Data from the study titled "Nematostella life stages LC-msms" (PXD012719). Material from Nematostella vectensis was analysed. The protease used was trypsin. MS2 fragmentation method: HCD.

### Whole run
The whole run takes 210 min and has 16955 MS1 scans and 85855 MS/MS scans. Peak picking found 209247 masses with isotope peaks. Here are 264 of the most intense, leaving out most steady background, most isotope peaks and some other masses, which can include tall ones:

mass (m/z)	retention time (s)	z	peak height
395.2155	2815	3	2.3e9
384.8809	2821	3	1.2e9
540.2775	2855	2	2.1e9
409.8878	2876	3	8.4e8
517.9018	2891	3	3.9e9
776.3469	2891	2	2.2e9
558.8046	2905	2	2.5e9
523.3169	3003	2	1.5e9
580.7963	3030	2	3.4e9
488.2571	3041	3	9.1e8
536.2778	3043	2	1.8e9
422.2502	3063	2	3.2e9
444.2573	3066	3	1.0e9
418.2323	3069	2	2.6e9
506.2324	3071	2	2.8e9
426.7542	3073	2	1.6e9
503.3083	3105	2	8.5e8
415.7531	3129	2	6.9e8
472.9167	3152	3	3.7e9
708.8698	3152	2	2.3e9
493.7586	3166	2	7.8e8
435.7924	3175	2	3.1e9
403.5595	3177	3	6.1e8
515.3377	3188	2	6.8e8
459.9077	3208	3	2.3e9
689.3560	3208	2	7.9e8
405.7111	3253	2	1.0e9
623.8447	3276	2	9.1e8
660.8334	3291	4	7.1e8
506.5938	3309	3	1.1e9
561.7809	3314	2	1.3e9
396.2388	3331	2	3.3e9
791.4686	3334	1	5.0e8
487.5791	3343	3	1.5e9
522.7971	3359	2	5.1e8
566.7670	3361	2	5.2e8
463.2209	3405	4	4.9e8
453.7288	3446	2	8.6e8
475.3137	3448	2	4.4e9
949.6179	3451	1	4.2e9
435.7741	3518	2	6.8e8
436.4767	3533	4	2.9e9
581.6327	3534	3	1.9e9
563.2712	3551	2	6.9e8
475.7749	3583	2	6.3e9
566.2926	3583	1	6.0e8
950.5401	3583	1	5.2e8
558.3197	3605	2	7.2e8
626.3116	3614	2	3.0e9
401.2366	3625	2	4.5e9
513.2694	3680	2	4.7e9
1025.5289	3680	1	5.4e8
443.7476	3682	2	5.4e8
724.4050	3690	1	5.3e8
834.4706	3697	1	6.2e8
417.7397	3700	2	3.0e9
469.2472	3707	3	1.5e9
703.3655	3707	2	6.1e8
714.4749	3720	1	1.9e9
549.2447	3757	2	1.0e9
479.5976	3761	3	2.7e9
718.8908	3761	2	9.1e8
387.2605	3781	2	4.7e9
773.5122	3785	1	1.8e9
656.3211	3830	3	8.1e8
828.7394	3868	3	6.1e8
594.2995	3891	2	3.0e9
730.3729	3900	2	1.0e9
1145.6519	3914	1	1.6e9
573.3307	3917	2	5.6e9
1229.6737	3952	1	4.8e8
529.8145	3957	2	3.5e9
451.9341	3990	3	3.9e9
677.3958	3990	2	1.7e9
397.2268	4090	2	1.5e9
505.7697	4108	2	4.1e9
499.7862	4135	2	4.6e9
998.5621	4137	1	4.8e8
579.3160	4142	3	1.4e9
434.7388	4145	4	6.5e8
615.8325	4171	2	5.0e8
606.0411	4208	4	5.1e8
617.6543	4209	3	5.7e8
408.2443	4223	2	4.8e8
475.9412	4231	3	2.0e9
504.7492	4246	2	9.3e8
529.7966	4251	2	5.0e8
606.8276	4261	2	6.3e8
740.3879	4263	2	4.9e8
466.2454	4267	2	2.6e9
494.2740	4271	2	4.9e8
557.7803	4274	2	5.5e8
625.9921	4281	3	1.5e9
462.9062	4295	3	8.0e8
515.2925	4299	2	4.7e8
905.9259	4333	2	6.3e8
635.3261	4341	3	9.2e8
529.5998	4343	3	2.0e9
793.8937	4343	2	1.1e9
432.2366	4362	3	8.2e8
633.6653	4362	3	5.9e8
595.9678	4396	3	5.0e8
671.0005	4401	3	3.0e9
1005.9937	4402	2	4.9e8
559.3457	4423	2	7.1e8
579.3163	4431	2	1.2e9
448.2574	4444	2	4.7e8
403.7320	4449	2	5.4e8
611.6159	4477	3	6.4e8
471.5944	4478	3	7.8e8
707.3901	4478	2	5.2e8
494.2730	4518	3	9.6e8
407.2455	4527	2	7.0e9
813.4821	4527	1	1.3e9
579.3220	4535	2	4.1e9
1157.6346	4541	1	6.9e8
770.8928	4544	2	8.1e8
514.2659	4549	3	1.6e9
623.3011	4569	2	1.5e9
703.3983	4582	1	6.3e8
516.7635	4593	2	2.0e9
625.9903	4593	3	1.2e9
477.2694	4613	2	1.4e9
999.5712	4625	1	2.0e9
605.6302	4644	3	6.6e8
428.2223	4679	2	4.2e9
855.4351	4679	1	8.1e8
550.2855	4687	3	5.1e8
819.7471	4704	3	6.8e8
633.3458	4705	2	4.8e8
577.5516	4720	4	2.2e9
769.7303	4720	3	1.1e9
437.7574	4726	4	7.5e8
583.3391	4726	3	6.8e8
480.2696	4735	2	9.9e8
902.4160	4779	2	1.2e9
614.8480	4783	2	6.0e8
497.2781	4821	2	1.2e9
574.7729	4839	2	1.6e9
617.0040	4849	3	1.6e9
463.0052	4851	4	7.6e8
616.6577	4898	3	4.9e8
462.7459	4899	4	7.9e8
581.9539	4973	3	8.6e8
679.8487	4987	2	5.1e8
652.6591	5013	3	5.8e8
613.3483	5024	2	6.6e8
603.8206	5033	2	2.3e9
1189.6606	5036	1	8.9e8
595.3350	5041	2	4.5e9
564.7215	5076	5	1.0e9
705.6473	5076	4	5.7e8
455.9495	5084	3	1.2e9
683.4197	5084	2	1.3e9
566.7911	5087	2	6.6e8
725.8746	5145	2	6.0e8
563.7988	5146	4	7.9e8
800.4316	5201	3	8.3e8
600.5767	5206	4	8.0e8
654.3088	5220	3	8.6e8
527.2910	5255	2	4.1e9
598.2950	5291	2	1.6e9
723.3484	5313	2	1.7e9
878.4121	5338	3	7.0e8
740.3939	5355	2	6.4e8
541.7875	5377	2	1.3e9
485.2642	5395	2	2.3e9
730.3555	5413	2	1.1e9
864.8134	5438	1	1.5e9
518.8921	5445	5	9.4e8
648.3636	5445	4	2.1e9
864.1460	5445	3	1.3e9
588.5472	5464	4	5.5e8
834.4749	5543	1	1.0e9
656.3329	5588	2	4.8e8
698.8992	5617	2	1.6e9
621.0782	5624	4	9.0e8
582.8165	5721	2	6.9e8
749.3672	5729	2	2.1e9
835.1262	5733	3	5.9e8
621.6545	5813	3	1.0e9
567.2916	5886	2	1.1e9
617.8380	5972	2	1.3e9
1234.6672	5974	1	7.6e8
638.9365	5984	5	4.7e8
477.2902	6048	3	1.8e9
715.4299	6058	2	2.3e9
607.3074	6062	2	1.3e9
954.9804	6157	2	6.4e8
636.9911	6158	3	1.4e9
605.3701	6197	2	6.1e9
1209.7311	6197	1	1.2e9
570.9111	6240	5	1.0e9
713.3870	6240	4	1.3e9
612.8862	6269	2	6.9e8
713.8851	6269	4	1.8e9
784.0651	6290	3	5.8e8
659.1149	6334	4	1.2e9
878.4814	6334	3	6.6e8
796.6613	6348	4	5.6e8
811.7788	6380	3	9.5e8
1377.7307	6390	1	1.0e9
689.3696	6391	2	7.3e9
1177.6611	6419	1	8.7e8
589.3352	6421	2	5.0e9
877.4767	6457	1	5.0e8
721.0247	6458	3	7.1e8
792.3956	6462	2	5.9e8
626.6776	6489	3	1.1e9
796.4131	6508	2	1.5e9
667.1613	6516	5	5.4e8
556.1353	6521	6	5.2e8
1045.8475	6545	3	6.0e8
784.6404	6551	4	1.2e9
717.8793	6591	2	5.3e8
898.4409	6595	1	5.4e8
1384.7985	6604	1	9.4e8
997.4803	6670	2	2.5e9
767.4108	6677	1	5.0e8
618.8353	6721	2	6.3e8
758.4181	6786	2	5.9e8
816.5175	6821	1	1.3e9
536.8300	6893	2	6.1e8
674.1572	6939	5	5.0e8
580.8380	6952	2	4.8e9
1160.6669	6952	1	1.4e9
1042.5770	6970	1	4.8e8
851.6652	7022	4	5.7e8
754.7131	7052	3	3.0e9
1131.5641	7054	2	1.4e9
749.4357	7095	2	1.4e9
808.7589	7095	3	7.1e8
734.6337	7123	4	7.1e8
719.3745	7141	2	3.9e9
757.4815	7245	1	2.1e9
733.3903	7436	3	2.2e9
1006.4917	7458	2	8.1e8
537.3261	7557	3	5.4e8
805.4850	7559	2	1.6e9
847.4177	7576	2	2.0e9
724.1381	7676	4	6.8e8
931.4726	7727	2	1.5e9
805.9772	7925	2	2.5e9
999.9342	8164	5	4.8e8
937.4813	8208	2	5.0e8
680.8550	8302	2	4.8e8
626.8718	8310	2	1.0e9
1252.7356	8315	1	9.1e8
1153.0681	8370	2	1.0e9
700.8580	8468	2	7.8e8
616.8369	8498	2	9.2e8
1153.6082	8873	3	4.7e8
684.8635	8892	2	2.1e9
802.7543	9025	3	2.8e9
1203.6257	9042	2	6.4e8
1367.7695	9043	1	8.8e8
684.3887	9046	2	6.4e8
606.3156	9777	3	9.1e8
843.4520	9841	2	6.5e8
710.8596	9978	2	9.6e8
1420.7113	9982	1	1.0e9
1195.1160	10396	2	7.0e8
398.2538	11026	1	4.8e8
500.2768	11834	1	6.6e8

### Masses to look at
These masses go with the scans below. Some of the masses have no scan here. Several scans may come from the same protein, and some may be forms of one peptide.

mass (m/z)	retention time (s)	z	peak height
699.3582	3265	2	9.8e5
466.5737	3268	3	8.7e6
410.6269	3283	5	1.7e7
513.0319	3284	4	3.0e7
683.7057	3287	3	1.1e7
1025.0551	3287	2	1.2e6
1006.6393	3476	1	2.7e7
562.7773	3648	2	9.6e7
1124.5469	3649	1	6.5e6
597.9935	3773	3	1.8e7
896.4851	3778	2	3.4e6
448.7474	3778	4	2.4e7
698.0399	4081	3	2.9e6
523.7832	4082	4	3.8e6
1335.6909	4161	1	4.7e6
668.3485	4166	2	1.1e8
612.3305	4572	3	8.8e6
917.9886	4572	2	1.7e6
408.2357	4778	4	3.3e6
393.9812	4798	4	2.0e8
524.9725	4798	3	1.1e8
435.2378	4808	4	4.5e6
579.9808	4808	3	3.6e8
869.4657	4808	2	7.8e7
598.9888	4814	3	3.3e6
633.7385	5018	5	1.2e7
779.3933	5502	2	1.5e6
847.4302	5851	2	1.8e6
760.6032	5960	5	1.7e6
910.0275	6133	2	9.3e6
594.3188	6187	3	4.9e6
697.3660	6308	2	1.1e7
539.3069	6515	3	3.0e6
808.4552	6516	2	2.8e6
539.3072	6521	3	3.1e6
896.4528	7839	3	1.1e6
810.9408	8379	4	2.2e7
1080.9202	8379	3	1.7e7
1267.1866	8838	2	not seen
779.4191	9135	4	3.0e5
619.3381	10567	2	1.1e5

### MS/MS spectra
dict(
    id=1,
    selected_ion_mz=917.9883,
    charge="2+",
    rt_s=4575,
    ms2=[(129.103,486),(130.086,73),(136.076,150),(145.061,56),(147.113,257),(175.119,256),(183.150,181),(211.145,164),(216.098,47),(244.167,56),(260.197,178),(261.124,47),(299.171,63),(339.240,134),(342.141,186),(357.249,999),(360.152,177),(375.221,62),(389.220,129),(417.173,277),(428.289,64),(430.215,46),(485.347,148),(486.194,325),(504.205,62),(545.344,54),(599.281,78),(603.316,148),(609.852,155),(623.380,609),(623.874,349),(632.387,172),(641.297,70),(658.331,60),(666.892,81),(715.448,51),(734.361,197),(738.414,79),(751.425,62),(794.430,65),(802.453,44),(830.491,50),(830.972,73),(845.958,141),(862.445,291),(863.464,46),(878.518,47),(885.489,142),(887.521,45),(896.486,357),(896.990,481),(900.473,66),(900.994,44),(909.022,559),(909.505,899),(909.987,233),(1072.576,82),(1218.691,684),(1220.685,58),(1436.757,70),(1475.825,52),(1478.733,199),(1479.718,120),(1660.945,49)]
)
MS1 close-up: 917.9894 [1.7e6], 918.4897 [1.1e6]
Candidate peptides:
- [Carbamyl]-TSQGSLPYKDVMKPLK (prob. 0.85)
Source protein: Uncharacterized protein (NEMVEDRAFT_v1g247592, A7SV43)
Identified fragments: 147.11 is y1 | 260.20 is y2 | 357.25 is y3 | 485.35 is y4 | 715.45 is y6 | 830.49 is y7 | 1218.69 is y10 | 609.85 is y10++ | 1475.83 is y13 | 738.41 is y13++ | 802.45 is y14++ | 845.96 is y15++ | 145.06 is b1 | 360.15 is b3 | 417.17 is b4 | 504.21 is b5 | 1478.73 is b13 | 129.10 is y1-H2O | 130.09 is y1-NH3 | 339.24 is y3-H2O | 342.14 is b3-H2O | 486.19 is b5-H2O | 599.28 is b6-H2O | 389.22 is internal PYK | 603.32 is internal PYKDV | 136.08 is imm Y

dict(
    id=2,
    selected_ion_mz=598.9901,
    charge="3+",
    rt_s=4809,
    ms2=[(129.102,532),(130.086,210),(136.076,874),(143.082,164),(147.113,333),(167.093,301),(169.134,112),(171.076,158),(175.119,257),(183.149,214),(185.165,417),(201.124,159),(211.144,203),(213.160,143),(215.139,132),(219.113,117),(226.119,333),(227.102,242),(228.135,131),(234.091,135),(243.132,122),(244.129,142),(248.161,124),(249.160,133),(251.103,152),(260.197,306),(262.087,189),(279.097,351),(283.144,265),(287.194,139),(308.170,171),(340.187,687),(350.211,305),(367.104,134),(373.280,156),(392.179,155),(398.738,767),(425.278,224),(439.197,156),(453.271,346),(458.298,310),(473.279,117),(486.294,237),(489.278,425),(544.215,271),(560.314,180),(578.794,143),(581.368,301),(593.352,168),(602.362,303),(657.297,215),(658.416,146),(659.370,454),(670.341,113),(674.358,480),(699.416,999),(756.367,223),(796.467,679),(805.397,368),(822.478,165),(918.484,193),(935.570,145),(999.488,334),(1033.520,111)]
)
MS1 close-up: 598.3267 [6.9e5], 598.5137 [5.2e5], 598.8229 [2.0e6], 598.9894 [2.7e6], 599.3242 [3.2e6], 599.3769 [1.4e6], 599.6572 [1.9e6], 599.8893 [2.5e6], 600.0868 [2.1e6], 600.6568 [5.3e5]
Candidate peptides:
- GSVVLH[Carbamidomethyl]SFDPPITNVR (prob. 0.30)
- GSVVLHSFD[Carbamidomethyl]PPITNVR (prob. 0.05)
Source protein: Uncharacterized protein (NEMVEDRAFT_v1g247592, A7SV43), if the peptide is right
Identified fragments for the leading candidate: 175.12 is y1 | 489.28 is y4 | 602.36 is y5 | 699.42 is y6 | 350.21 is y6++ | 796.47 is y7 | 398.74 is y7++ | 670.34 is y11++ | 244.13 is b3 | 999.49 is b9 | 226.12 is b3-H2O | 544.22 is internal H[Carbamidomethyl]SFD

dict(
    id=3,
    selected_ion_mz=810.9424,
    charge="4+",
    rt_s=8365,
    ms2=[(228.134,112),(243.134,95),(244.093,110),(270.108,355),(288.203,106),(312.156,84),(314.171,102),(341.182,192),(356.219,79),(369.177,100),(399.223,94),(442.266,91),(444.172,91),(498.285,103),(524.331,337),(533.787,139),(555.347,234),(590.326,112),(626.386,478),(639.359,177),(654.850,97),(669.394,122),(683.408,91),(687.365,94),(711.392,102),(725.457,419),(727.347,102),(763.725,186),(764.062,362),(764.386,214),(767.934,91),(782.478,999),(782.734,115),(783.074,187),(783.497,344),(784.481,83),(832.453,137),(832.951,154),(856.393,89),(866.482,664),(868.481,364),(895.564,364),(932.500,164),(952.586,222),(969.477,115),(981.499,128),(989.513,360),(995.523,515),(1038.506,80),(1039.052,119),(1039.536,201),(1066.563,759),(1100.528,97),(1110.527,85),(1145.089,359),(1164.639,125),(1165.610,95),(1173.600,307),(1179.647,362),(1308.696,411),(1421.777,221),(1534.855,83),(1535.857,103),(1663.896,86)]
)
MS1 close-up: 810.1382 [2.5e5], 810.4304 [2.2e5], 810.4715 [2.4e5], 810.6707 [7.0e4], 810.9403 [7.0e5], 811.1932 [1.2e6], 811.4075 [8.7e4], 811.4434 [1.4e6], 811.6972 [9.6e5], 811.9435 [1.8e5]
Candidate peptides:
- KVDVIAVGIGPDVNEAELLEIAEGGLDHVIR (prob. 0.99)
Source protein: Uncharacterized protein (NEMVEDRAFT_v1g247592, A7SV43)
Identified fragments: 288.20 is y2 | 524.33 is y4 | 639.36 is y5 | 866.48 is y8 | 995.52 is y9 | 1066.56 is y10 | 533.79 is y10++ | 1179.65 is y11 | 590.33 is y11++ | 1308.70 is y12 | 654.85 is y12++ | 1421.78 is y13 | 711.39 is y13++ | 1534.86 is y14 | 767.93 is y14++ | 1663.90 is y15 | 832.45 is y15++ | 932.50 is y17++ | 989.51 is y18++ | 1039.05 is y19++ | 1145.09 is y21++ | 763.73 is y21+++ | 1173.60 is y22++ | 782.73 is y22+++ | 442.27 is b4 | 555.35 is b5 | 626.39 is b6 | 725.46 is b7 | 782.48 is b8 | 895.56 is b9 | 952.59 is b10 | 228.13 is internal AVG | 243.13 is internal EL | 244.09 is internal NE | 270.11 is internal GPD | 312.16 is internal PDV | 314.17 is internal VDV | 356.22 is internal ELL | 369.18 is internal GPDV | 399.22 is internal DVIA | 444.17 is internal NEAE | 764.06 is y21+++ isotope | 783.07 is y22+++ isotope | 832.95 is y15++ isotope | 1535.86 is y14 isotope

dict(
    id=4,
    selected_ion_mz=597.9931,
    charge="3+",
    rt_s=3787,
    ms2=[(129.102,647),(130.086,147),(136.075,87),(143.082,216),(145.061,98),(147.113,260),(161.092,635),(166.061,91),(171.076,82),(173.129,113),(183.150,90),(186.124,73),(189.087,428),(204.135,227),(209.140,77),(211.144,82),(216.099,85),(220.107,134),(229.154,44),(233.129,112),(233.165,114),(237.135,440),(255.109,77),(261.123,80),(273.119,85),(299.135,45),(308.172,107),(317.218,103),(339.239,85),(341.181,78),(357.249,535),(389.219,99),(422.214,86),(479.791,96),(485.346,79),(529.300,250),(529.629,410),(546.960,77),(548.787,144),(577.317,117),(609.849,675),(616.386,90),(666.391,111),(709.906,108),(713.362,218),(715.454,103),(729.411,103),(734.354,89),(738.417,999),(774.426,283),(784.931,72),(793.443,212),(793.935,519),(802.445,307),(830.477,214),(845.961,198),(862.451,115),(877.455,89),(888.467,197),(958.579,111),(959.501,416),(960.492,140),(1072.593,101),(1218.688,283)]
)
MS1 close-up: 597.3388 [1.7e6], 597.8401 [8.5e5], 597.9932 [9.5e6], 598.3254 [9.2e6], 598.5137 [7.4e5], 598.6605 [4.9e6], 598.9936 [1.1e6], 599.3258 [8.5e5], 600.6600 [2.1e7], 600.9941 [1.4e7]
Compared with scan 1, the neutral mass is about 43.00 Da lighter. The peaks in common include scan 1's y4, y6, y7, y10, y10++, y13++, y14++ and y15++.
Candidate peptides:
- TSQGSLPYKDVMKPLK (prob. 0.99)
Source protein: Uncharacterized protein (NEMVEDRAFT_v1g247592, A7SV43)
Identified fragments: 147.11 is y1 | 357.25 is y3 | 485.35 is y4 | 616.39 is y5 | 715.45 is y6 | 830.48 is y7 | 958.58 is y8 | 479.79 is y8++ | 1218.69 is y10 | 609.85 is y10++ | 666.39 is y11++ | 709.91 is y12++ | 738.42 is y13++ | 802.45 is y14++ | 845.96 is y15++ | 189.09 is b2 | 129.10 is y1-H2O | 130.09 is y1-NH3 | 339.24 is y3-H2O | 729.41 is y13-H2O++ | 793.44 is y14-H2O++ | 793.94 is y14-NH3++ | 171.08 is b2-H2O | 299.14 is b3-H2O | 161.09 is a2 | 145.06 is internal GS | 183.15 is internal LP-CO | 211.14 is internal LP | 216.10 is internal SQ | 233.13 is internal PY-CO | 255.11 is internal SQG-H2O | 261.12 is internal PY | 273.12 is internal SQG | 389.22 is internal PYK | 734.35 is internal PYKDVM | 136.08 is imm Y

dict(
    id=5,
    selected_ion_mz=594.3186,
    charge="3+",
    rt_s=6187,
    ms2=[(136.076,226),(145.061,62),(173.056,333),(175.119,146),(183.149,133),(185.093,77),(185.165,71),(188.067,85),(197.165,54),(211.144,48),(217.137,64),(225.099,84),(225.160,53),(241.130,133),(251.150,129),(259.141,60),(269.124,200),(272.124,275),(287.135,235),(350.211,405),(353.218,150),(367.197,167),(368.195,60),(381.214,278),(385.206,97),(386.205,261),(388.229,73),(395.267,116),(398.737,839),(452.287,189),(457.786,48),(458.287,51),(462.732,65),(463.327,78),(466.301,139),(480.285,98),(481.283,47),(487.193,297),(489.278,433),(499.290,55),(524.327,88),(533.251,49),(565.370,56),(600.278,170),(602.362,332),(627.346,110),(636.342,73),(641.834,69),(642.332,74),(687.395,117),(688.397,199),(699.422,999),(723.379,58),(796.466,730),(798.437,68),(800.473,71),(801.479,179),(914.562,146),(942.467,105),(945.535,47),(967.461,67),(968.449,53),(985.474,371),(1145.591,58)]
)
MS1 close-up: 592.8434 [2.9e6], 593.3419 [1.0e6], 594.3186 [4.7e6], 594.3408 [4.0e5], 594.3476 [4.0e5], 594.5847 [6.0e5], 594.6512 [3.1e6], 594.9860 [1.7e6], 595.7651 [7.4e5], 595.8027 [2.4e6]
Candidate peptides:
- [Carbamyl]-GSVVLHSFDPPITNVR (prob. 0.85)
Source protein: Uncharacterized protein (NEMVEDRAFT_v1g247592, A7SV43)
Identified fragments: 175.12 is y1 | 388.23 is y3 | 489.28 is y4 | 602.36 is y5 | 699.42 is y6 | 350.21 is y6++ | 796.47 is y7 | 398.74 is y7++ | 1145.59 is y10 | 641.83 is y11++ | 188.07 is b2 | 287.14 is b3 | 386.21 is b4 | 499.29 is b5 | 636.34 is b6 | 723.38 is b7 | 985.47 is b9 | 269.12 is b3-H2O | 368.20 is b4-H2O | 481.28 is b5-H2O | 967.46 is b9-H2O | 259.14 is a3 | 183.15 is internal PI-CO | 211.14 is internal PI | 225.10 is internal HS | 251.15 is internal LH | 487.19 is internal HSFD | 642.33 is y11++ isotope

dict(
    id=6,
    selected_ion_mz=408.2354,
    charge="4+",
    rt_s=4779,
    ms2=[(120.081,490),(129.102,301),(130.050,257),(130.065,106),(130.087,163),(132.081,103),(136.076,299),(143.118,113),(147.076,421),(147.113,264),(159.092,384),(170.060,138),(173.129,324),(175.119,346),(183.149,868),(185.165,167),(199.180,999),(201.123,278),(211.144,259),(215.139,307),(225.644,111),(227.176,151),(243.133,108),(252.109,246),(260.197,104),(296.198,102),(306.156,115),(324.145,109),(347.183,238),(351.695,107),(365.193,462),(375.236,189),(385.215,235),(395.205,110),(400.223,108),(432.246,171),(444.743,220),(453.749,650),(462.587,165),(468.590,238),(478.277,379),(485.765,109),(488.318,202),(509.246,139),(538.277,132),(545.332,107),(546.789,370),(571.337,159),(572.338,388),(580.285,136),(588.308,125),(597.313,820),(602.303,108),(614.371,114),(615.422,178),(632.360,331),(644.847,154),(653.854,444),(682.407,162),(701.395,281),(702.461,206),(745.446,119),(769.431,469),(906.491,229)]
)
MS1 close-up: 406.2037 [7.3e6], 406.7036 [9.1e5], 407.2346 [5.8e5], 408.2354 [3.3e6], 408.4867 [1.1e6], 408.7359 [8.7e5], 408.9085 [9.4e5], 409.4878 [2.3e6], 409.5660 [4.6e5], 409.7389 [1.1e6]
Candidate peptides:
- LLPLTWHSH[Carbamidomethyl]ISLR (prob. 0.75)
Source protein: Uncharacterized protein (NEMVEDRAFT_v1g247592, A7SV43), if the peptide is right
Identified fragments: 175.12 is y1 | 375.24 is y3 | 488.32 is y4 | 769.43 is y6 | 385.22 is y6++ | 906.49 is y7 | 453.75 is y7++ | 546.79 is y8++ | 597.31 is y9++ | 653.85 is y10++ | 468.59 is y11+++ | 351.70 is y11++++ | 227.18 is b2 | 444.74 is y7-H2O++ | 538.28 is y8-NH3++ | 588.31 is y9-H2O++ | 644.85 is y10-H2O++ | 199.18 is a2 | 395.21 is internal SH[Carbamidomethyl]I | 159.09 is imm W

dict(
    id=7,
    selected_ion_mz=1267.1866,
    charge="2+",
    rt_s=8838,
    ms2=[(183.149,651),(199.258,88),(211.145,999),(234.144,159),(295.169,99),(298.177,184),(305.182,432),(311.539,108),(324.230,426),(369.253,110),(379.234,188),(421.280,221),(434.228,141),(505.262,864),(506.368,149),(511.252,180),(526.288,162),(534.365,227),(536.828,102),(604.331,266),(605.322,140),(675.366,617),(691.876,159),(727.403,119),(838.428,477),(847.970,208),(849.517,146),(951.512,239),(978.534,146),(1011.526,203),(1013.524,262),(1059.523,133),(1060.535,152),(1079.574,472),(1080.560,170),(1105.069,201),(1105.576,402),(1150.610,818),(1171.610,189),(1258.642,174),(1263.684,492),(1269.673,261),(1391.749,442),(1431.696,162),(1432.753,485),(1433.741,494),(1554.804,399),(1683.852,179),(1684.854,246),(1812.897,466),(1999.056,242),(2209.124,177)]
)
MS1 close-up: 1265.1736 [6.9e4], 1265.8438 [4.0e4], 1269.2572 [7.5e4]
Candidate peptides:
- IPLPISVEEYQIAQLYAVAEASK at M+1 (prob. 0.99)
Source protein: Phosphatidylinositol transfer protein N-terminal domain-containing protein (NEMVEDRAFT_v1g183595, A7RZ09)
Identified fragments: 234.14 is y2 | 305.18 is y3 | 434.23 is y4 | 505.26 is y5 | 604.33 is y6 | 675.37 is y7 | 838.43 is y8 | 951.51 is y9 | 1079.57 is y10 | 1150.61 is y11 | 1263.68 is y12 | 1391.75 is y13 | 1554.80 is y14 | 1683.85 is y15 | 1812.90 is y16 | 2209.12 is y20 | 1105.07 is y20++ | 211.15 is b2 | 324.23 is b3 | 421.28 is b4 | 534.37 is b5 | 849.52 is b8 | 978.53 is b9 | 1269.67 is b11 | 183.15 is a2 | 506.37 is a5 | 298.18 is internal PIS | 526.29 is internal PISVE | 1105.58 is y20++ isotope | 1684.85 is y15 isotope

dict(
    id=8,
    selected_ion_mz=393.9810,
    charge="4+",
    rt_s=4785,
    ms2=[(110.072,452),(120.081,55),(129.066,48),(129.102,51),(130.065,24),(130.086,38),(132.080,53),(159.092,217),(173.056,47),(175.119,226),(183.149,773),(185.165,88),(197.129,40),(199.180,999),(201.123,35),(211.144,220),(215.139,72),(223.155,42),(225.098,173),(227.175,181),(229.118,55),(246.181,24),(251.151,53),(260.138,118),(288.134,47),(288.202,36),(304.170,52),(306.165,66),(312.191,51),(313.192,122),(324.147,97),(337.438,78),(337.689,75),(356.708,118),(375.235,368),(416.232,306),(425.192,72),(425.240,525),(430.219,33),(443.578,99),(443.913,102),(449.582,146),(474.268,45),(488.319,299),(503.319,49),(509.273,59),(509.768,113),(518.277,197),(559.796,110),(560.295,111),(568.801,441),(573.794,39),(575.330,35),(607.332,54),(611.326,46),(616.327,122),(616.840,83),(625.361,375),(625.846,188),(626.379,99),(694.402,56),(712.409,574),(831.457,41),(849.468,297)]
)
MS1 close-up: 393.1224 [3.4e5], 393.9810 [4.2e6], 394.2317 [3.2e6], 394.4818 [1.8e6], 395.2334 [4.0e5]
Candidate peptides:
- LLPLTWHSHISLR (prob. 0.99)
Source protein: Uncharacterized protein (NEMVEDRAFT_v1g247592, A7SV43)
Identified fragments: 175.12 is y1 | 288.20 is y2 | 375.24 is y3 | 488.32 is y4 | 313.19 is y5++ | 712.41 is y6 | 356.71 is y6++ | 849.47 is y7 | 425.24 is y7++ | 518.28 is y8++ | 568.80 is y9++ | 449.58 is y11+++ | 337.44 is y11++++ | 227.18 is b2 | 694.40 is y6-H2O | 831.46 is y7-H2O | 416.23 is y7-H2O++ | 509.27 is y8-H2O++ | 509.77 is y8-NH3++ | 559.80 is y9-H2O++ | 199.18 is a2 | 183.15 is internal LP-CO | 197.13 is internal LT-H2O | 201.12 is internal IS | 211.14 is internal LP | 215.14 is internal LT | 223.16 is internal HI-CO | 225.10 is internal HS | 251.15 is internal HI | 260.14 is internal TW-CO | 288.13 is internal TW | 312.19 is internal PLT | 324.15 is internal WH | 425.19 is internal TWH | 110.07 is imm H | 159.09 is imm W | 337.69 is y11++++ isotope | 560.30 is y9-H2O++ isotope

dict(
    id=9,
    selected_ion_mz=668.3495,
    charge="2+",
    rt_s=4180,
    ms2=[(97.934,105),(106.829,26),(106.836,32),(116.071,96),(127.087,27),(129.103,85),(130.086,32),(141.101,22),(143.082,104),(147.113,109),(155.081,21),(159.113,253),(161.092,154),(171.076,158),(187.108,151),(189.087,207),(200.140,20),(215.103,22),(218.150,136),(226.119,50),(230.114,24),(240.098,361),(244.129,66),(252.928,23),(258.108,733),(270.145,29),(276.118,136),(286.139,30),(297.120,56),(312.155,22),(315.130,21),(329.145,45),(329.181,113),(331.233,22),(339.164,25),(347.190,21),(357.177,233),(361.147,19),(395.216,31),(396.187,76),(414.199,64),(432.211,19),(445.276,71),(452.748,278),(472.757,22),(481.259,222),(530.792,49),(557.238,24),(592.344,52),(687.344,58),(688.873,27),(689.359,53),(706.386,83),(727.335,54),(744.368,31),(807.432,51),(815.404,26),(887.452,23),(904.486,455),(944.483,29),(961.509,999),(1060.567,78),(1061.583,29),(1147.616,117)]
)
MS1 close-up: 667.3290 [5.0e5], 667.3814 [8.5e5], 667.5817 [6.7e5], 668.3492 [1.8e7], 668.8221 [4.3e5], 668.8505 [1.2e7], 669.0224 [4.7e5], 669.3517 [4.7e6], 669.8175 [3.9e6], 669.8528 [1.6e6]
Candidate peptides:
- STSVGPTNFNIAK (prob. 0.99)
Source protein: Uncharacterized protein (NEMVEDRAFT_v1g247592, A7SV43)
Identified fragments: 147.11 is y1 | 218.15 is y2 | 331.23 is y3 | 445.28 is y4 | 592.34 is y5 | 706.39 is y6 | 807.43 is y7 | 904.49 is y8 | 452.75 is y8++ | 961.51 is y9 | 481.26 is y9++ | 1060.57 is y10 | 530.79 is y10++ | 1147.62 is y11 | 189.09 is b2 | 276.12 is b3 | 432.21 is b5 | 129.10 is y1-H2O | 130.09 is y1-NH3 | 200.14 is y2-H2O | 689.36 is y6-NH3 | 395.22 is y7-H2O++ | 887.45 is y8-NH3 | 944.48 is y9-NH3 | 171.08 is b2-H2O | 258.11 is b3-H2O | 357.18 is b4-H2O | 414.20 is b5-H2O | 727.34 is b8-NH3 | 161.09 is a2 | 127.09 is internal GP-CO | 155.08 is internal GP | 159.11 is internal SV-CO | 187.11 is internal SV | 226.12 is internal SVG-H2O | 244.13 is internal SVG | 687.34 is internal PTNFNI

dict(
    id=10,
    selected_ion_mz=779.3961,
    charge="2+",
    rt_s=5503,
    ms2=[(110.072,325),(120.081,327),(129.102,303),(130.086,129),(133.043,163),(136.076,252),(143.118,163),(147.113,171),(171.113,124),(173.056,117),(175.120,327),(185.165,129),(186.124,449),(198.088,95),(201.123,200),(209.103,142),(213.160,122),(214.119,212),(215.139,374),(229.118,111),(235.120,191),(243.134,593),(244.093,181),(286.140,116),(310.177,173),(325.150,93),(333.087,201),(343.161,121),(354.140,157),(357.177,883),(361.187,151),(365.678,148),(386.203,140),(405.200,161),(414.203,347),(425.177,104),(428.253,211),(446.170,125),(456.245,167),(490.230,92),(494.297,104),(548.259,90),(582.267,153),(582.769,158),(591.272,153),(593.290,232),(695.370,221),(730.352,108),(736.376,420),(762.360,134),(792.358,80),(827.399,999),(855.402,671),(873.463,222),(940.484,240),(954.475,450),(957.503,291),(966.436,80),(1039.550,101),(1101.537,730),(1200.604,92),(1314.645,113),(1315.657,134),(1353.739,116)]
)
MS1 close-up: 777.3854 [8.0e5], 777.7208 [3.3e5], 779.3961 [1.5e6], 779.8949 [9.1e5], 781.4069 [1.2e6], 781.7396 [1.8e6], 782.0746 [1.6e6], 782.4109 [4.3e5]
Candidate peptides:
- IENVFVC[Carbamidomethyl]GGSALYK at M+1 (prob. 0.99)
Source protein: dihydrofolate reductase (NEMVEDRAFT_v1g210271, A7SCT0)
Identified fragments: 147.11 is y1 | 310.18 is y2 | 494.30 is y4 | 695.37 is y7 | 855.40 is y8 | 954.48 is y9 | 1101.54 is y10 | 1200.60 is y11 | 1314.65 is y12 | 243.13 is b2 | 357.18 is b3 | 456.25 is b4 | 129.10 is y1-H2O | 130.09 is y1-NH3 | 215.14 is a2 | 428.25 is a4 | 325.15 is internal ENV-H2O | 343.16 is internal ENV | 361.19 is internal NVF | 490.23 is internal ENVF | 120.08 is imm F | 133.04 is imm C(cam) | 136.08 is imm Y | 1315.66 is y12 isotope

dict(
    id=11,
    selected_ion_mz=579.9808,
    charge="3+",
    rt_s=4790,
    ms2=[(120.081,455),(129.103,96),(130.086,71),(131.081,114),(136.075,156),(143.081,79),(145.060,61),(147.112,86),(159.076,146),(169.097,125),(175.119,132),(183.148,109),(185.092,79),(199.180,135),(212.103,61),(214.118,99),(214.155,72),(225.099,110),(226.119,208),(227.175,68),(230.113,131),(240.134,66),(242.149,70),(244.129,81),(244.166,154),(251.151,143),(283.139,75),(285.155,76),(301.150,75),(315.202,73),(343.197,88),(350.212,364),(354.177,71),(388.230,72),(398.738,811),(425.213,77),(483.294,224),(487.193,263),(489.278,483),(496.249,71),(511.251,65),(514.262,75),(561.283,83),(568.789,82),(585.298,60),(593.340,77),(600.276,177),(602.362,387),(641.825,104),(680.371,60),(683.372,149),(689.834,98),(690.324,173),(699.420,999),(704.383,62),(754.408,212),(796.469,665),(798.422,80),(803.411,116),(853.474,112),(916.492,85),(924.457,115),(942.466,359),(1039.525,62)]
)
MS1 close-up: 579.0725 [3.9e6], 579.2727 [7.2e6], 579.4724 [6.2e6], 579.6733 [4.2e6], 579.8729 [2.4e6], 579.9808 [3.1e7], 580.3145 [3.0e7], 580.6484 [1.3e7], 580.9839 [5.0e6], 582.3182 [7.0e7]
Against scan 5, the neutral mass is about 43.01 Da lighter. Shared peaks include scan 5's y3, y4, y5, y6, y6++, y7, y7++ and y11++. Shifted by that mass: scan 5's b3 to 244.13, b4 to 343.20, b6 to 593.34, b7 to 680.37, b9 to 942.47.
Candidate peptides:
- GSVVLHSFDPPITNVR (prob. 0.99)
Source protein: Uncharacterized protein (NEMVEDRAFT_v1g247592, A7SV43)
Identified fragments: 175.12 is y1 | 388.23 is y3 | 489.28 is y4 | 602.36 is y5 | 699.42 is y6 | 350.21 is y6++ | 796.47 is y7 | 398.74 is y7++ | 641.83 is y11++ | 145.06 is b2 | 244.13 is b3 | 343.20 is b4 | 593.34 is b6 | 680.37 is b7 | 942.47 is b9 | 1039.53 is b10 | 568.79 is b11++ | 226.12 is b3-H2O | 924.46 is b9-H2O | 315.20 is a4 | 214.12 is internal NV | 225.10 is internal HS | 251.15 is internal LH | 487.19 is internal HSFD | 120.08 is imm F

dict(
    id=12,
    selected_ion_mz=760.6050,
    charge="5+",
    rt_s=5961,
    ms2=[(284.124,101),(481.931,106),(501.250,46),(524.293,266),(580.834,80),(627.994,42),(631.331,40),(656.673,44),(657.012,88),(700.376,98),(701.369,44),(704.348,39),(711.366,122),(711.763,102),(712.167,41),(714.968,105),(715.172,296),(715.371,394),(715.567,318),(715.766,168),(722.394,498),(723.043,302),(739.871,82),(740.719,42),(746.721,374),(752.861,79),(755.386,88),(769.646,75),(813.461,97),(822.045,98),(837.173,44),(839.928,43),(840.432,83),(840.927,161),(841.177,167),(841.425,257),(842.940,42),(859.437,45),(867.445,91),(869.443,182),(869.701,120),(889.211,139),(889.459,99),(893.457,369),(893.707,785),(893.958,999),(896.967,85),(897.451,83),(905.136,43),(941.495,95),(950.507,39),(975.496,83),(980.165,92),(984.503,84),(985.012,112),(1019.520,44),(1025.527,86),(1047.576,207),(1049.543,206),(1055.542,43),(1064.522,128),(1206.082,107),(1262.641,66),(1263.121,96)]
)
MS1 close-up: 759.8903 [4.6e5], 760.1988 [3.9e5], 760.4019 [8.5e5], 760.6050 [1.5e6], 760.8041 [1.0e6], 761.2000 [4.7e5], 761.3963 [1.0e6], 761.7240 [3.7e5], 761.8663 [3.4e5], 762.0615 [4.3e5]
Candidate peptides:
- LLPLTWHSHISLRLEFYSC[Carbamidomethyl]PGEIPHLAKPC[Carbamidomethyl]PK at M+2 (prob. 0.60)
Source protein: Uncharacterized protein (NEMVEDRAFT_v1g247592, A7SV43), if the peptide is right
Identified fragments: 501.25 is y4 | 700.38 is y6 | 813.46 is y7 | 1047.58 is y9 | 524.29 is y9++ | 580.83 is y10++ | 722.39 is y13++ | 481.93 is y13+++ | 714.97 is y30^5 | 715.17 is y30^5 isotope | 715.37 is y30^5 2nd isotope | 715.57 is y30^5 3rd isotope

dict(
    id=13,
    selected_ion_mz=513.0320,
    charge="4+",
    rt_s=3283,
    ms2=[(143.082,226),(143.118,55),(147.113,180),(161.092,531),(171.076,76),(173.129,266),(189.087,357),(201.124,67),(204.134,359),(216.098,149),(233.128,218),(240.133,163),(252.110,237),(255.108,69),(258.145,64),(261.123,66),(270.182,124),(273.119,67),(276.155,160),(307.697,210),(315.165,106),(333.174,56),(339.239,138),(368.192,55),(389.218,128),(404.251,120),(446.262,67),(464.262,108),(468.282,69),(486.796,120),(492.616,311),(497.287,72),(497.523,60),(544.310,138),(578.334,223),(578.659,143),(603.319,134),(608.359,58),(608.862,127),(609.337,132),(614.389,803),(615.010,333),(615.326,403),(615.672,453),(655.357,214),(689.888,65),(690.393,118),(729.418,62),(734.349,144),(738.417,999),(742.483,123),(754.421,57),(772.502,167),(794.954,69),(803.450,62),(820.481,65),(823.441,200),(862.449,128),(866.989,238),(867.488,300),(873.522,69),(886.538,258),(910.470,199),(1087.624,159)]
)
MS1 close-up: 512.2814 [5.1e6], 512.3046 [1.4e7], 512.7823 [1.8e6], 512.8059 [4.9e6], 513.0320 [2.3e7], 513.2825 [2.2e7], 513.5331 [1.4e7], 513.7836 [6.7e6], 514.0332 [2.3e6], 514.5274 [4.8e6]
Relative to scan 4, the neutral mass is about 257.14 Da heavier. Shared peaks include that scan's b2 and y1. Shifted by that mass, divided by the ion's charge: that scan's y3 to 614.39 (y5 here), y4 to 742.48 (y6 here), y5 to 873.52 (y7 here), y7 to 1087.62 (y9 here), y8++ to 608.36 (y10++ here).
Candidate peptides:
- TSQGSLPYKDVMKPLKEK (prob. 0.99)
Source protein: Uncharacterized protein (NEMVEDRAFT_v1g247592, A7SV43)
Identified fragments: 147.11 is y1 | 276.16 is y2 | 404.25 is y3 | 614.39 is y5 | 307.70 is y5++ | 742.48 is y6 | 873.52 is y7 | 486.80 is y8++ | 1087.62 is y9 | 544.31 is y9++ | 608.36 is y10++ | 689.89 is y11++ | 738.42 is y12++ | 492.62 is y12+++ | 794.95 is y13++ | 866.99 is y15++ | 578.33 is y15+++ | 189.09 is b2 | 823.44 is b15++ | 258.15 is y2-H2O | 729.42 is y12-H2O++ | 171.08 is b2-H2O | 161.09 is a2 | 173.13 is internal SL-CO | 201.12 is internal SL | 216.10 is internal SQ | 233.13 is internal PY-CO | 255.11 is internal SQG-H2O | 261.12 is internal PY | 273.12 is internal SQG | 339.24 is internal KPL | 389.22 is internal PYK | 468.28 is internal PLKE | 603.32 is internal PYKDV | 867.49 is y15++ isotope

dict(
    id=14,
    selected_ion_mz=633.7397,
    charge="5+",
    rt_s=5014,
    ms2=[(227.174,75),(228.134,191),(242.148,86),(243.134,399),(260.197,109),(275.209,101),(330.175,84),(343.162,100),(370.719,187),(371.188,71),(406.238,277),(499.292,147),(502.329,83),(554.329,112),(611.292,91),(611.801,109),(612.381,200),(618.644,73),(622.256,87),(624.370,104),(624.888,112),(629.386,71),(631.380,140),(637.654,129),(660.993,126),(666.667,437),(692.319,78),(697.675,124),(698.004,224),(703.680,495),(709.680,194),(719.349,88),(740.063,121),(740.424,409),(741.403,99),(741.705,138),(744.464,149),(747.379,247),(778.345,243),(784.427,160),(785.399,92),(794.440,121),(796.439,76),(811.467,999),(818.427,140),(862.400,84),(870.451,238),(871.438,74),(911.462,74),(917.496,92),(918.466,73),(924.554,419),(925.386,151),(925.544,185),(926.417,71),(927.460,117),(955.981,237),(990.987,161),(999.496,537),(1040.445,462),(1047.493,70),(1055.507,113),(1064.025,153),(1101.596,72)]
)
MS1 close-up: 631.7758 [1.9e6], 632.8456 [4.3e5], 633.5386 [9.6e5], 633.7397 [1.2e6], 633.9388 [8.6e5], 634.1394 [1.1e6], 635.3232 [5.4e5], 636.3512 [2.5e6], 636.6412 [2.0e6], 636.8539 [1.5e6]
Candidate peptides: no confident match

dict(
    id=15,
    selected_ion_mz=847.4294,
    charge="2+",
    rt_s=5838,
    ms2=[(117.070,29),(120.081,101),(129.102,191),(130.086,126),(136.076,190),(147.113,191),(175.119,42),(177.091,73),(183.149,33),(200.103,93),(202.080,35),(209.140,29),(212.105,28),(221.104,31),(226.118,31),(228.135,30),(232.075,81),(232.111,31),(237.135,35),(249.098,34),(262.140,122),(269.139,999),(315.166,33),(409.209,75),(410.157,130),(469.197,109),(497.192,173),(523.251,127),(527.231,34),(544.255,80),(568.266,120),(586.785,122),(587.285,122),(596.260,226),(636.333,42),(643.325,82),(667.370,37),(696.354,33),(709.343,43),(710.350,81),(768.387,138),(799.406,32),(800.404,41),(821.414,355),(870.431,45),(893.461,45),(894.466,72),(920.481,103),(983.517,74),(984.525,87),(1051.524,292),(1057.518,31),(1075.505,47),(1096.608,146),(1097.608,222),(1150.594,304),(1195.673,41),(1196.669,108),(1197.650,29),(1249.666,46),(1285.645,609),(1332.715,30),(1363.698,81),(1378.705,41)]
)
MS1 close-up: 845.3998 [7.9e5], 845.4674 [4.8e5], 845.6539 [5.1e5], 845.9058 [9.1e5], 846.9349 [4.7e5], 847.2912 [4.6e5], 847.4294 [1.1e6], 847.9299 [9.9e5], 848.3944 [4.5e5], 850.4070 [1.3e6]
Candidate peptides:
- AAGMNVVMVPEAYVSR (prob. 0.90)
Source protein: pseudouridine 5'-phosphatase (NEMVEDRAFT_v1g191239, A7SM45)
Identified fragments: 175.12 is y1 | 821.41 is y7 | 920.48 is y8 | 1051.52 is y9 | 1150.59 is y10 | 1249.67 is y11 | 1363.70 is y12 | 200.10 is b3 | 544.26 is b6 | 643.33 is b7 | 527.23 is b6-NH3 | 136.08 is imm Y
Probable second peptide in the scan: AC[Carbamidomethyl]QHVILAYLNFDK (2+), giving 147.11 is y1 | 232.08 is b2 | 262.14 is y2 | 409.21 is y3 | 497.19 is b4 | 523.25 is y4 | 596.26 is b5 | 636.33 is y5 | 709.34 is b6 | 870.43 is y7 | 893.46 is b8 | 983.52 is y8 | 1096.61 is y9 | 1195.67 is y10

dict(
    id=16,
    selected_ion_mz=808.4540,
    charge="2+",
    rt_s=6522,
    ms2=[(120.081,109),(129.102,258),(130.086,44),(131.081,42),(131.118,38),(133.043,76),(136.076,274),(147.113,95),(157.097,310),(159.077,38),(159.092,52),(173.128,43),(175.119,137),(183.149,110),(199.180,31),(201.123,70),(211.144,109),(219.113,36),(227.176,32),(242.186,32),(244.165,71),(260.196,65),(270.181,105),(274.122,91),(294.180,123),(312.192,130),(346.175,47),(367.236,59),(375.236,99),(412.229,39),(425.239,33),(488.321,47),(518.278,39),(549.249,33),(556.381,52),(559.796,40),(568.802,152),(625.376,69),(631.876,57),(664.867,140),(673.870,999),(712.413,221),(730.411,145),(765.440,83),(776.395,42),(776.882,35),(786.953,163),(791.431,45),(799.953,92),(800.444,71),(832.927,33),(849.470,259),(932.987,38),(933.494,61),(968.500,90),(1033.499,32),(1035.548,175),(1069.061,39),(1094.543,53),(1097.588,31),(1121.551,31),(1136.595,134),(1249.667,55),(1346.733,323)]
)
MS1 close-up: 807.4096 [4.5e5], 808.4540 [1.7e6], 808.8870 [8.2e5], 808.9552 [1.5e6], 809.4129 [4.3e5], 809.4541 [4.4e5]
Compared with scan 8, this peptide measures about 43.00 Da heavier. The peaks in common include scan 8's y1, y3, y4, y6, y7, y7++, y8++ and y9++. Shifted by that mass: scan 8's b2 to 270.18.
Candidate peptides:
- [Carbamyl]-LLPLTWHSHISLR (prob. 0.90)
Source protein: Uncharacterized protein (NEMVEDRAFT_v1g247592, A7SV43)
Identified fragments: 175.12 is y1 | 375.24 is y3 | 488.32 is y4 | 625.38 is y5 | 712.41 is y6 | 849.47 is y7 | 425.24 is y7++ | 1035.55 is y8 | 518.28 is y8++ | 1136.60 is y9 | 568.80 is y9++ | 1346.73 is y11 | 673.87 is y11++ | 730.41 is y12++ | 157.10 is b1 | 270.18 is b2 | 367.24 is b3 | 559.80 is y9-H2O++ | 129.10 is a1 | 242.19 is a2 | 173.13 is internal IS-CO | 183.15 is internal LP-CO | 201.12 is internal IS | 211.14 is internal LP | 294.18 is internal PLT-H2O | 312.19 is internal PLT | 159.09 is imm W

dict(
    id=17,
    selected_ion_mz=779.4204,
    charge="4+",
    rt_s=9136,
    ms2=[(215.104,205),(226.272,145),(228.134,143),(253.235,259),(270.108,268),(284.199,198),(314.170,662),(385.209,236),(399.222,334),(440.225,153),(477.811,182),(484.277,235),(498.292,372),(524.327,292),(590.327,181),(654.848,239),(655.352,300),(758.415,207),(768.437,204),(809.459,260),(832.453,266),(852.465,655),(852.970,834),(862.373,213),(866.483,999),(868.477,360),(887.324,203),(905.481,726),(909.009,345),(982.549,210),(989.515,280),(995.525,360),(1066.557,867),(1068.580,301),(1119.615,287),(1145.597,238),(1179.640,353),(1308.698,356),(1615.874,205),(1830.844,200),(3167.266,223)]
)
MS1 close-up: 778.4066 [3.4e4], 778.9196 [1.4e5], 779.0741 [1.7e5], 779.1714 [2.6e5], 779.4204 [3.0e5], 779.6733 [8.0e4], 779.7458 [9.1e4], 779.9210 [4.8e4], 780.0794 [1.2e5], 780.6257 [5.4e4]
Candidate peptides:
- VDVIAVGIGPDVNEAELLEIAEGGLDHVIR at M+2 (prob. 0.90)
Source protein: Uncharacterized protein (NEMVEDRAFT_v1g247592, A7SV43)
Identified fragments: 524.33 is y4 | 809.46 is y7 | 866.48 is y8 | 995.53 is y9 | 1066.56 is y10 | 1179.64 is y11 | 590.33 is y11++ | 1308.70 is y12 | 654.85 is y12++ | 832.45 is y15++ | 989.52 is y18++ | 215.10 is b2 | 314.17 is b3 | 498.29 is b5 | 228.13 is internal AVG | 270.11 is internal GPD | 284.20 is internal VIA | 399.22 is internal DVIA | 655.35 is y12++ isotope

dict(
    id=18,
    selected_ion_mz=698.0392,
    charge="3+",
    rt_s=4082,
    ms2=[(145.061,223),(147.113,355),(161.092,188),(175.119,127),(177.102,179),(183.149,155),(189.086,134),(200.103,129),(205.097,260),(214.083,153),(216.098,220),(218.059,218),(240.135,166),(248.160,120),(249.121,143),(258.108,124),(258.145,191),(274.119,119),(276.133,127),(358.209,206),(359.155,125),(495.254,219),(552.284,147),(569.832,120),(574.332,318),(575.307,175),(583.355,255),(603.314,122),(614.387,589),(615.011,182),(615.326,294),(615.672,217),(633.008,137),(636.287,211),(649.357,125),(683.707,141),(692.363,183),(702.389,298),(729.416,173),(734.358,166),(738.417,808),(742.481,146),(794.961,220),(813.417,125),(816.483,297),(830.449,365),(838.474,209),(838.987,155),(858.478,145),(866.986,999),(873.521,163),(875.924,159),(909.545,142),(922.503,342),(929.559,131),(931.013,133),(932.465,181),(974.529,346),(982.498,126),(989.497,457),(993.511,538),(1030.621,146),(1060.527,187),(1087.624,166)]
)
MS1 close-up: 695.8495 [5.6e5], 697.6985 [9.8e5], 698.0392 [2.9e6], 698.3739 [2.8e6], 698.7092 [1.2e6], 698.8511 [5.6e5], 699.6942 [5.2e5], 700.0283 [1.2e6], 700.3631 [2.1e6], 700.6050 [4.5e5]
Relative to scan 13, the neutral mass is about 43.00 Da heavier. Recurring here: scan 13's y1, y5, y6, y7, y9, y12++, y13++ and y15++.
Candidate peptides:
- [Carbamyl]-TSQGSLPYKDVMKPLKEK (prob. 0.85)
Source protein: Uncharacterized protein (NEMVEDRAFT_v1g247592, A7SV43)
Identified fragments: 147.11 is y1 | 614.39 is y5 | 742.48 is y6 | 873.52 is y7 | 1087.62 is y9 | 738.42 is y12++ | 794.96 is y13++ | 838.47 is y14++ | 866.99 is y15++ | 931.01 is y16++ | 974.53 is y17++ | 145.06 is b1 | 258.15 is y2-H2O | 729.42 is y12-H2O++ | 858.48 is y15-NH3++ | 922.50 is y16-NH3++ | 214.08 is b2-H2O | 692.36 is precursor-NH3+++ | 603.31 is internal PYKDV | 734.36 is internal PYKDVM

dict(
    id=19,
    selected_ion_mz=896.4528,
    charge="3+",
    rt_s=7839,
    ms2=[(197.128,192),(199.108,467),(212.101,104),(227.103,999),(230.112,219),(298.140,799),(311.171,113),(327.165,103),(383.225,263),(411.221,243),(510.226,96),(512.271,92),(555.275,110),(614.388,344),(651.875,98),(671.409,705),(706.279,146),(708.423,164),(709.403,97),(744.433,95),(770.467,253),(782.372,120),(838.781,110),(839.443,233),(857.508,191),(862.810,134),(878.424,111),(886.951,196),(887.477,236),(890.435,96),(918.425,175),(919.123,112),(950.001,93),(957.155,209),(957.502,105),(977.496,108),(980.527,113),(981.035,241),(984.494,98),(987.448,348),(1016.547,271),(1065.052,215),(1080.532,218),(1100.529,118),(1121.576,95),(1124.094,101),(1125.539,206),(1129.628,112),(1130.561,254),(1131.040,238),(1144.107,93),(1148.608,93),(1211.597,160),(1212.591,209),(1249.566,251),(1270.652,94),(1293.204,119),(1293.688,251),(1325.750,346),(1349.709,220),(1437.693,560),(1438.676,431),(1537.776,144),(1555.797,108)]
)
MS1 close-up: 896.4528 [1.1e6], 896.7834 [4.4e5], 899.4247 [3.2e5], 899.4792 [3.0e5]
Candidate peptides:
- QTVVTC[Carbamidomethyl]GSDALDDPVLEAIEEAVKK (prob. 0.90)
Source protein: Uncharacterized protein (NEMVEDRAFT_v1g242212, A7S1K1)
Identified fragments: 1016.55 is y9 | 1129.63 is y10 | 1325.75 is y12 | 1555.80 is y14 | 230.11 is b2 | 1537.78 is y14-H2O | 212.10 is b2-H2O | 311.17 is b3-H2O | 411.22 is b4-NH3 | 512.27 is b5-NH3 | 890.44 is precursor-H2O+++

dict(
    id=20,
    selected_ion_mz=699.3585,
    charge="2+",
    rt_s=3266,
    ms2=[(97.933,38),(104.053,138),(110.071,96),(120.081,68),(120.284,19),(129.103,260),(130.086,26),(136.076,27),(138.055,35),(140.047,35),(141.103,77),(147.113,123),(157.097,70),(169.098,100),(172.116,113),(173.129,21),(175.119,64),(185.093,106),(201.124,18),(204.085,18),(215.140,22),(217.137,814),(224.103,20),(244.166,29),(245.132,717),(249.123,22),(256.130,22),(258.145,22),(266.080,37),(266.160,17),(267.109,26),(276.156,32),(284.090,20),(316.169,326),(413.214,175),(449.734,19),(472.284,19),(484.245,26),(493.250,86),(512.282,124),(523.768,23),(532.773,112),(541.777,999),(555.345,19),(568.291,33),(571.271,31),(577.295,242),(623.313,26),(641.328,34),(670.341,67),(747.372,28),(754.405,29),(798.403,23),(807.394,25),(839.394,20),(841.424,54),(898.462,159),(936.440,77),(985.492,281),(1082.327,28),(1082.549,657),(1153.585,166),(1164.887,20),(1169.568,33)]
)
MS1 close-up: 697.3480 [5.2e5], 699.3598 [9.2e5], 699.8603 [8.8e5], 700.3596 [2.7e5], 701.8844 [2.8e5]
Candidate peptides:
- MLAPSGSLEVHEK (prob. 0.99)
Source protein: Phosphatidylinositol transfer protein N-terminal domain-containing protein (NEMVEDRAFT_v1g183595, A7RZ09)
Identified fragments: 147.11 is y1 | 276.16 is y2 | 512.28 is y4 | 641.33 is y5 | 754.41 is y6 | 898.46 is y8 | 449.73 is y8++ | 493.25 is y9++ | 1082.55 is y10 | 541.78 is y10++ | 1153.59 is y11 | 577.30 is y11++ | 245.13 is b2 | 316.17 is b3 | 985.49 is b10 | 129.10 is y1-H2O | 130.09 is y1-NH3 | 258.15 is y2-H2O | 623.31 is y5-H2O | 484.25 is y9-H2O++ | 532.77 is y10-H2O++ | 568.29 is y11-H2O++ | 217.14 is a2 | 141.10 is internal AP-CO | 157.10 is internal PS-CO | 169.10 is internal AP | 173.13 is internal SL-CO | 185.09 is internal PS | 201.12 is internal SL | 256.13 is internal APS | 267.11 is internal HE | 571.27 is internal PSGSLE | 104.05 is imm M | 110.07 is imm H

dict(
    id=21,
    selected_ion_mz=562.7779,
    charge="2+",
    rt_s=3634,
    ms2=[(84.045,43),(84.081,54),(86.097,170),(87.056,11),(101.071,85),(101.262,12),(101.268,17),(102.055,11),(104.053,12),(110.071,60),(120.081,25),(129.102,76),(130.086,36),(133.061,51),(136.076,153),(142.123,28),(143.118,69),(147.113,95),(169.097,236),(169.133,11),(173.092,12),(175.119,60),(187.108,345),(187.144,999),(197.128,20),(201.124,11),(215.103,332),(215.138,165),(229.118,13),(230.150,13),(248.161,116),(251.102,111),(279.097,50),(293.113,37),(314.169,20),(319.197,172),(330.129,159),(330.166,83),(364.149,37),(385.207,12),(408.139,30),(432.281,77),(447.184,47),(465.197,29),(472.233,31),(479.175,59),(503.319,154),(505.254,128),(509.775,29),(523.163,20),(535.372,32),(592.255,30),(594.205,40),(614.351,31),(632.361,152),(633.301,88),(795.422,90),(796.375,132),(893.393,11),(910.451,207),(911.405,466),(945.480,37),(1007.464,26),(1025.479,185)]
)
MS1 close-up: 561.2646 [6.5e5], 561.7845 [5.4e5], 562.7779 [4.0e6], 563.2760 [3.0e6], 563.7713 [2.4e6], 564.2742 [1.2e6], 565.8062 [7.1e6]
Candidate peptides:
- VDDYEALATK (prob. 0.99)
Source protein: Uncharacterized protein (NEMVEDRAFT_v1g247592, A7SV43)
Identified fragments: 147.11 is y1 | 248.16 is y2 | 319.20 is y3 | 432.28 is y4 | 503.32 is y5 | 632.36 is y6 | 795.42 is y7 | 910.45 is y8 | 1025.48 is y9 | 215.10 is b2 | 330.13 is b3 | 129.10 is y1-H2O | 130.09 is y1-NH3 | 230.15 is y2-H2O | 614.35 is y6-H2O | 1007.46 is y9-H2O | 187.11 is a2 | 173.09 is internal AT | 251.10 is internal DY-CO | 279.10 is internal DY | 293.11 is internal YE | 314.17 is internal EAL | 364.15 is internal YEA | 385.21 is internal EALA | 408.14 is internal DYE | 479.18 is internal DYEA | 523.16 is internal DDYE | 84.05 is imm E-H2O | 84.08 is imm K-NH3 | 86.10 is imm L/I | 102.06 is imm E | 136.08 is imm Y

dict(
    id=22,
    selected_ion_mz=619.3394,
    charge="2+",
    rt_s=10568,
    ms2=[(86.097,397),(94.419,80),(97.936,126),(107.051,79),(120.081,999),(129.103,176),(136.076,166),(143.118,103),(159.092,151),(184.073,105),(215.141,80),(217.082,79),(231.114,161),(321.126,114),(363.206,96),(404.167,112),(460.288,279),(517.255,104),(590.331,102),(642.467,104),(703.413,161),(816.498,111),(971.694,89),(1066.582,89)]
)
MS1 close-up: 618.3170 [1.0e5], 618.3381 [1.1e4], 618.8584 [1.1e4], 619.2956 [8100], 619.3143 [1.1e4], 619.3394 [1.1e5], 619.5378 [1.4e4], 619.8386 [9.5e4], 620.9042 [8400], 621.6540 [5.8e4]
Candidate peptides:
- [Acetyl]-MFTLLSGLWK (prob. 0.80)
Source protein: ADP-ribosylation factor-related protein 1 (NEMVEDRAFT_v1g235187, A7SAH6), if the peptide is right
Identified fragments: 590.33 is y5 | 703.41 is y6 | 816.50 is y7 | 321.13 is b2 | 129.10 is y1-H2O | 404.17 is b3-H2O | 517.26 is b4-H2O | 215.14 is internal TL | 86.10 is imm L/I | 120.08 is imm F | 159.09 is imm W

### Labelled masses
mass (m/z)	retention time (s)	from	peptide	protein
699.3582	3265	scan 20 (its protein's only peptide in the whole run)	MLAPSGSLEVHEK	Phosphatidylinositol transfer protein N-terminal domain-containing protein (A7RZ09) (rests on one peptide)
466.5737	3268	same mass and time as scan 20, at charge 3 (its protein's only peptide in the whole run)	MLAPSGSLEVHEK	Phosphatidylinositol transfer protein N-terminal domain-containing protein (A7RZ09) (rests on one peptide)
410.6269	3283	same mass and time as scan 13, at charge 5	TSQGSLPYKDVMKPLKEK	Uncharacterized protein (A7SV43)
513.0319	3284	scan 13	TSQGSLPYKDVMKPLKEK	Uncharacterized protein (A7SV43)
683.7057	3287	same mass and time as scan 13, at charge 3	TSQGSLPYKDVMKPLKEK	Uncharacterized protein (A7SV43)
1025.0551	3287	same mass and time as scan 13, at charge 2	TSQGSLPYKDVMKPLKEK	Uncharacterized protein (A7SV43)
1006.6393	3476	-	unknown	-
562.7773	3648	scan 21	VDDYEALATK	Uncharacterized protein (A7SV43)
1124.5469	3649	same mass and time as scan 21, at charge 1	VDDYEALATK	Uncharacterized protein (A7SV43)
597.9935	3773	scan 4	TSQGSLPYKDVMKPLK	Uncharacterized protein (A7SV43)
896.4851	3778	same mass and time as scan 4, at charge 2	TSQGSLPYKDVMKPLK	Uncharacterized protein (A7SV43)
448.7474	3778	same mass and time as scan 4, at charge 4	TSQGSLPYKDVMKPLK	Uncharacterized protein (A7SV43)
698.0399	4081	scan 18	[Carbamyl]-TSQGSLPYKDVMKPLKEK	Uncharacterized protein (A7SV43)
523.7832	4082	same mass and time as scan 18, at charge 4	[Carbamyl]-TSQGSLPYKDVMKPLKEK	Uncharacterized protein (A7SV43)
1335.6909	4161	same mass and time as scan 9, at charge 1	STSVGPTNFNIAK	Uncharacterized protein (A7SV43)
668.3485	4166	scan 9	STSVGPTNFNIAK	Uncharacterized protein (A7SV43)
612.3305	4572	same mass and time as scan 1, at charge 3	[Carbamyl]-TSQGSLPYKDVMKPLK	Uncharacterized protein (A7SV43)
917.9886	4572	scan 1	[Carbamyl]-TSQGSLPYKDVMKPLK	Uncharacterized protein (A7SV43)
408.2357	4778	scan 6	LLPLTWHSH[Carbamidomethyl]ISLR (uncertain)	Uncharacterized protein (A7SV43), if the peptide is right
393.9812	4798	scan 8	LLPLTWHSHISLR	Uncharacterized protein (A7SV43)
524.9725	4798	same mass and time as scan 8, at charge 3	LLPLTWHSHISLR	Uncharacterized protein (A7SV43)
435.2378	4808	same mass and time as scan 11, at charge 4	GSVVLHSFDPPITNVR	Uncharacterized protein (A7SV43)
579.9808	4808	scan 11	GSVVLHSFDPPITNVR	Uncharacterized protein (A7SV43)
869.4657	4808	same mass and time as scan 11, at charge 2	GSVVLHSFDPPITNVR	Uncharacterized protein (A7SV43)
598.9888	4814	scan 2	GSVVLH[Carbamidomethyl]SFDPPITNVR (only a guess)	Uncharacterized protein (A7SV43), if the peptide is right
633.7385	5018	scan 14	unknown	-
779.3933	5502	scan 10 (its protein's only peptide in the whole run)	IENVFVC[Carbamidomethyl]GGSALYK at M+1	dihydrofolate reductase (A7SCT0) (rests on one peptide)
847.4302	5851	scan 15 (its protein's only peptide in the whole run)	AAGMNVVMVPEAYVSR	pseudouridine 5'-phosphatase (A7SM45) (rests on one peptide)
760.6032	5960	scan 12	LLPLTWHSHISLRLEFYSC[Carbamidomethyl]PGEIPHLAKPC[Carbamidomethyl]PK at M+2 (uncertain)	Uncharacterized protein (A7SV43), if the peptide is right
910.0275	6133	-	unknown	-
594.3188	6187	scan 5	[Carbamyl]-GSVVLHSFDPPITNVR	Uncharacterized protein (A7SV43)
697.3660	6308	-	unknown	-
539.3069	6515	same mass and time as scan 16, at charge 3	[Carbamyl]-LLPLTWHSHISLR	Uncharacterized protein (A7SV43)
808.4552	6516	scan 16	[Carbamyl]-LLPLTWHSHISLR	Uncharacterized protein (A7SV43)
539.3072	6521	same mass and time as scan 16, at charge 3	[Carbamyl]-LLPLTWHSHISLR	Uncharacterized protein (A7SV43)
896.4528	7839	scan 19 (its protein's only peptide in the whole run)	QTVVTC[Carbamidomethyl]GSDALDDPVLEAIEEAVKK	Uncharacterized protein (A7S1K1) (rests on one peptide)
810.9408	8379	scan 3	KVDVIAVGIGPDVNEAELLEIAEGGLDHVIR	Uncharacterized protein (A7SV43)
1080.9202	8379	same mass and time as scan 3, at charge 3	KVDVIAVGIGPDVNEAELLEIAEGGLDHVIR	Uncharacterized protein (A7SV43)
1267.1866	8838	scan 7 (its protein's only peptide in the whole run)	IPLPISVEEYQIAQLYAVAEASK at M+1	Phosphatidylinositol transfer protein N-terminal domain-containing protein (A7RZ09) (rests on one peptide)
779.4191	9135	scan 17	VDVIAVGIGPDVNEAELLEIAEGGLDHVIR at M+2	Uncharacterized protein (A7SV43)
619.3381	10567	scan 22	[Acetyl]-MFTLLSGLWK (uncertain)	ADP-ribosylation factor-related protein 1 (A7SAH6), if the peptide is right

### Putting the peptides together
- Scans 1, 3, 4, 5, 8, 9, 11, 13, 16, 17, 18 and 21: 8 peptides of Uncharacterized protein (NEMVEDRAFT_v1g247592, A7SV43). These scans cover residues 1083-1098, 1102-1114, 1144-1156 and 1249-1307 of its 1323 residues. Scans 2, 6 and 12 may belong here too.
- Scans 7 and 20: 2 peptides of Phosphatidylinositol transfer protein N-terminal domain-containing protein (NEMVEDRAFT_v1g183595, A7RZ09). These scans cover residues 9-31 and 84-96 of its 283 residues.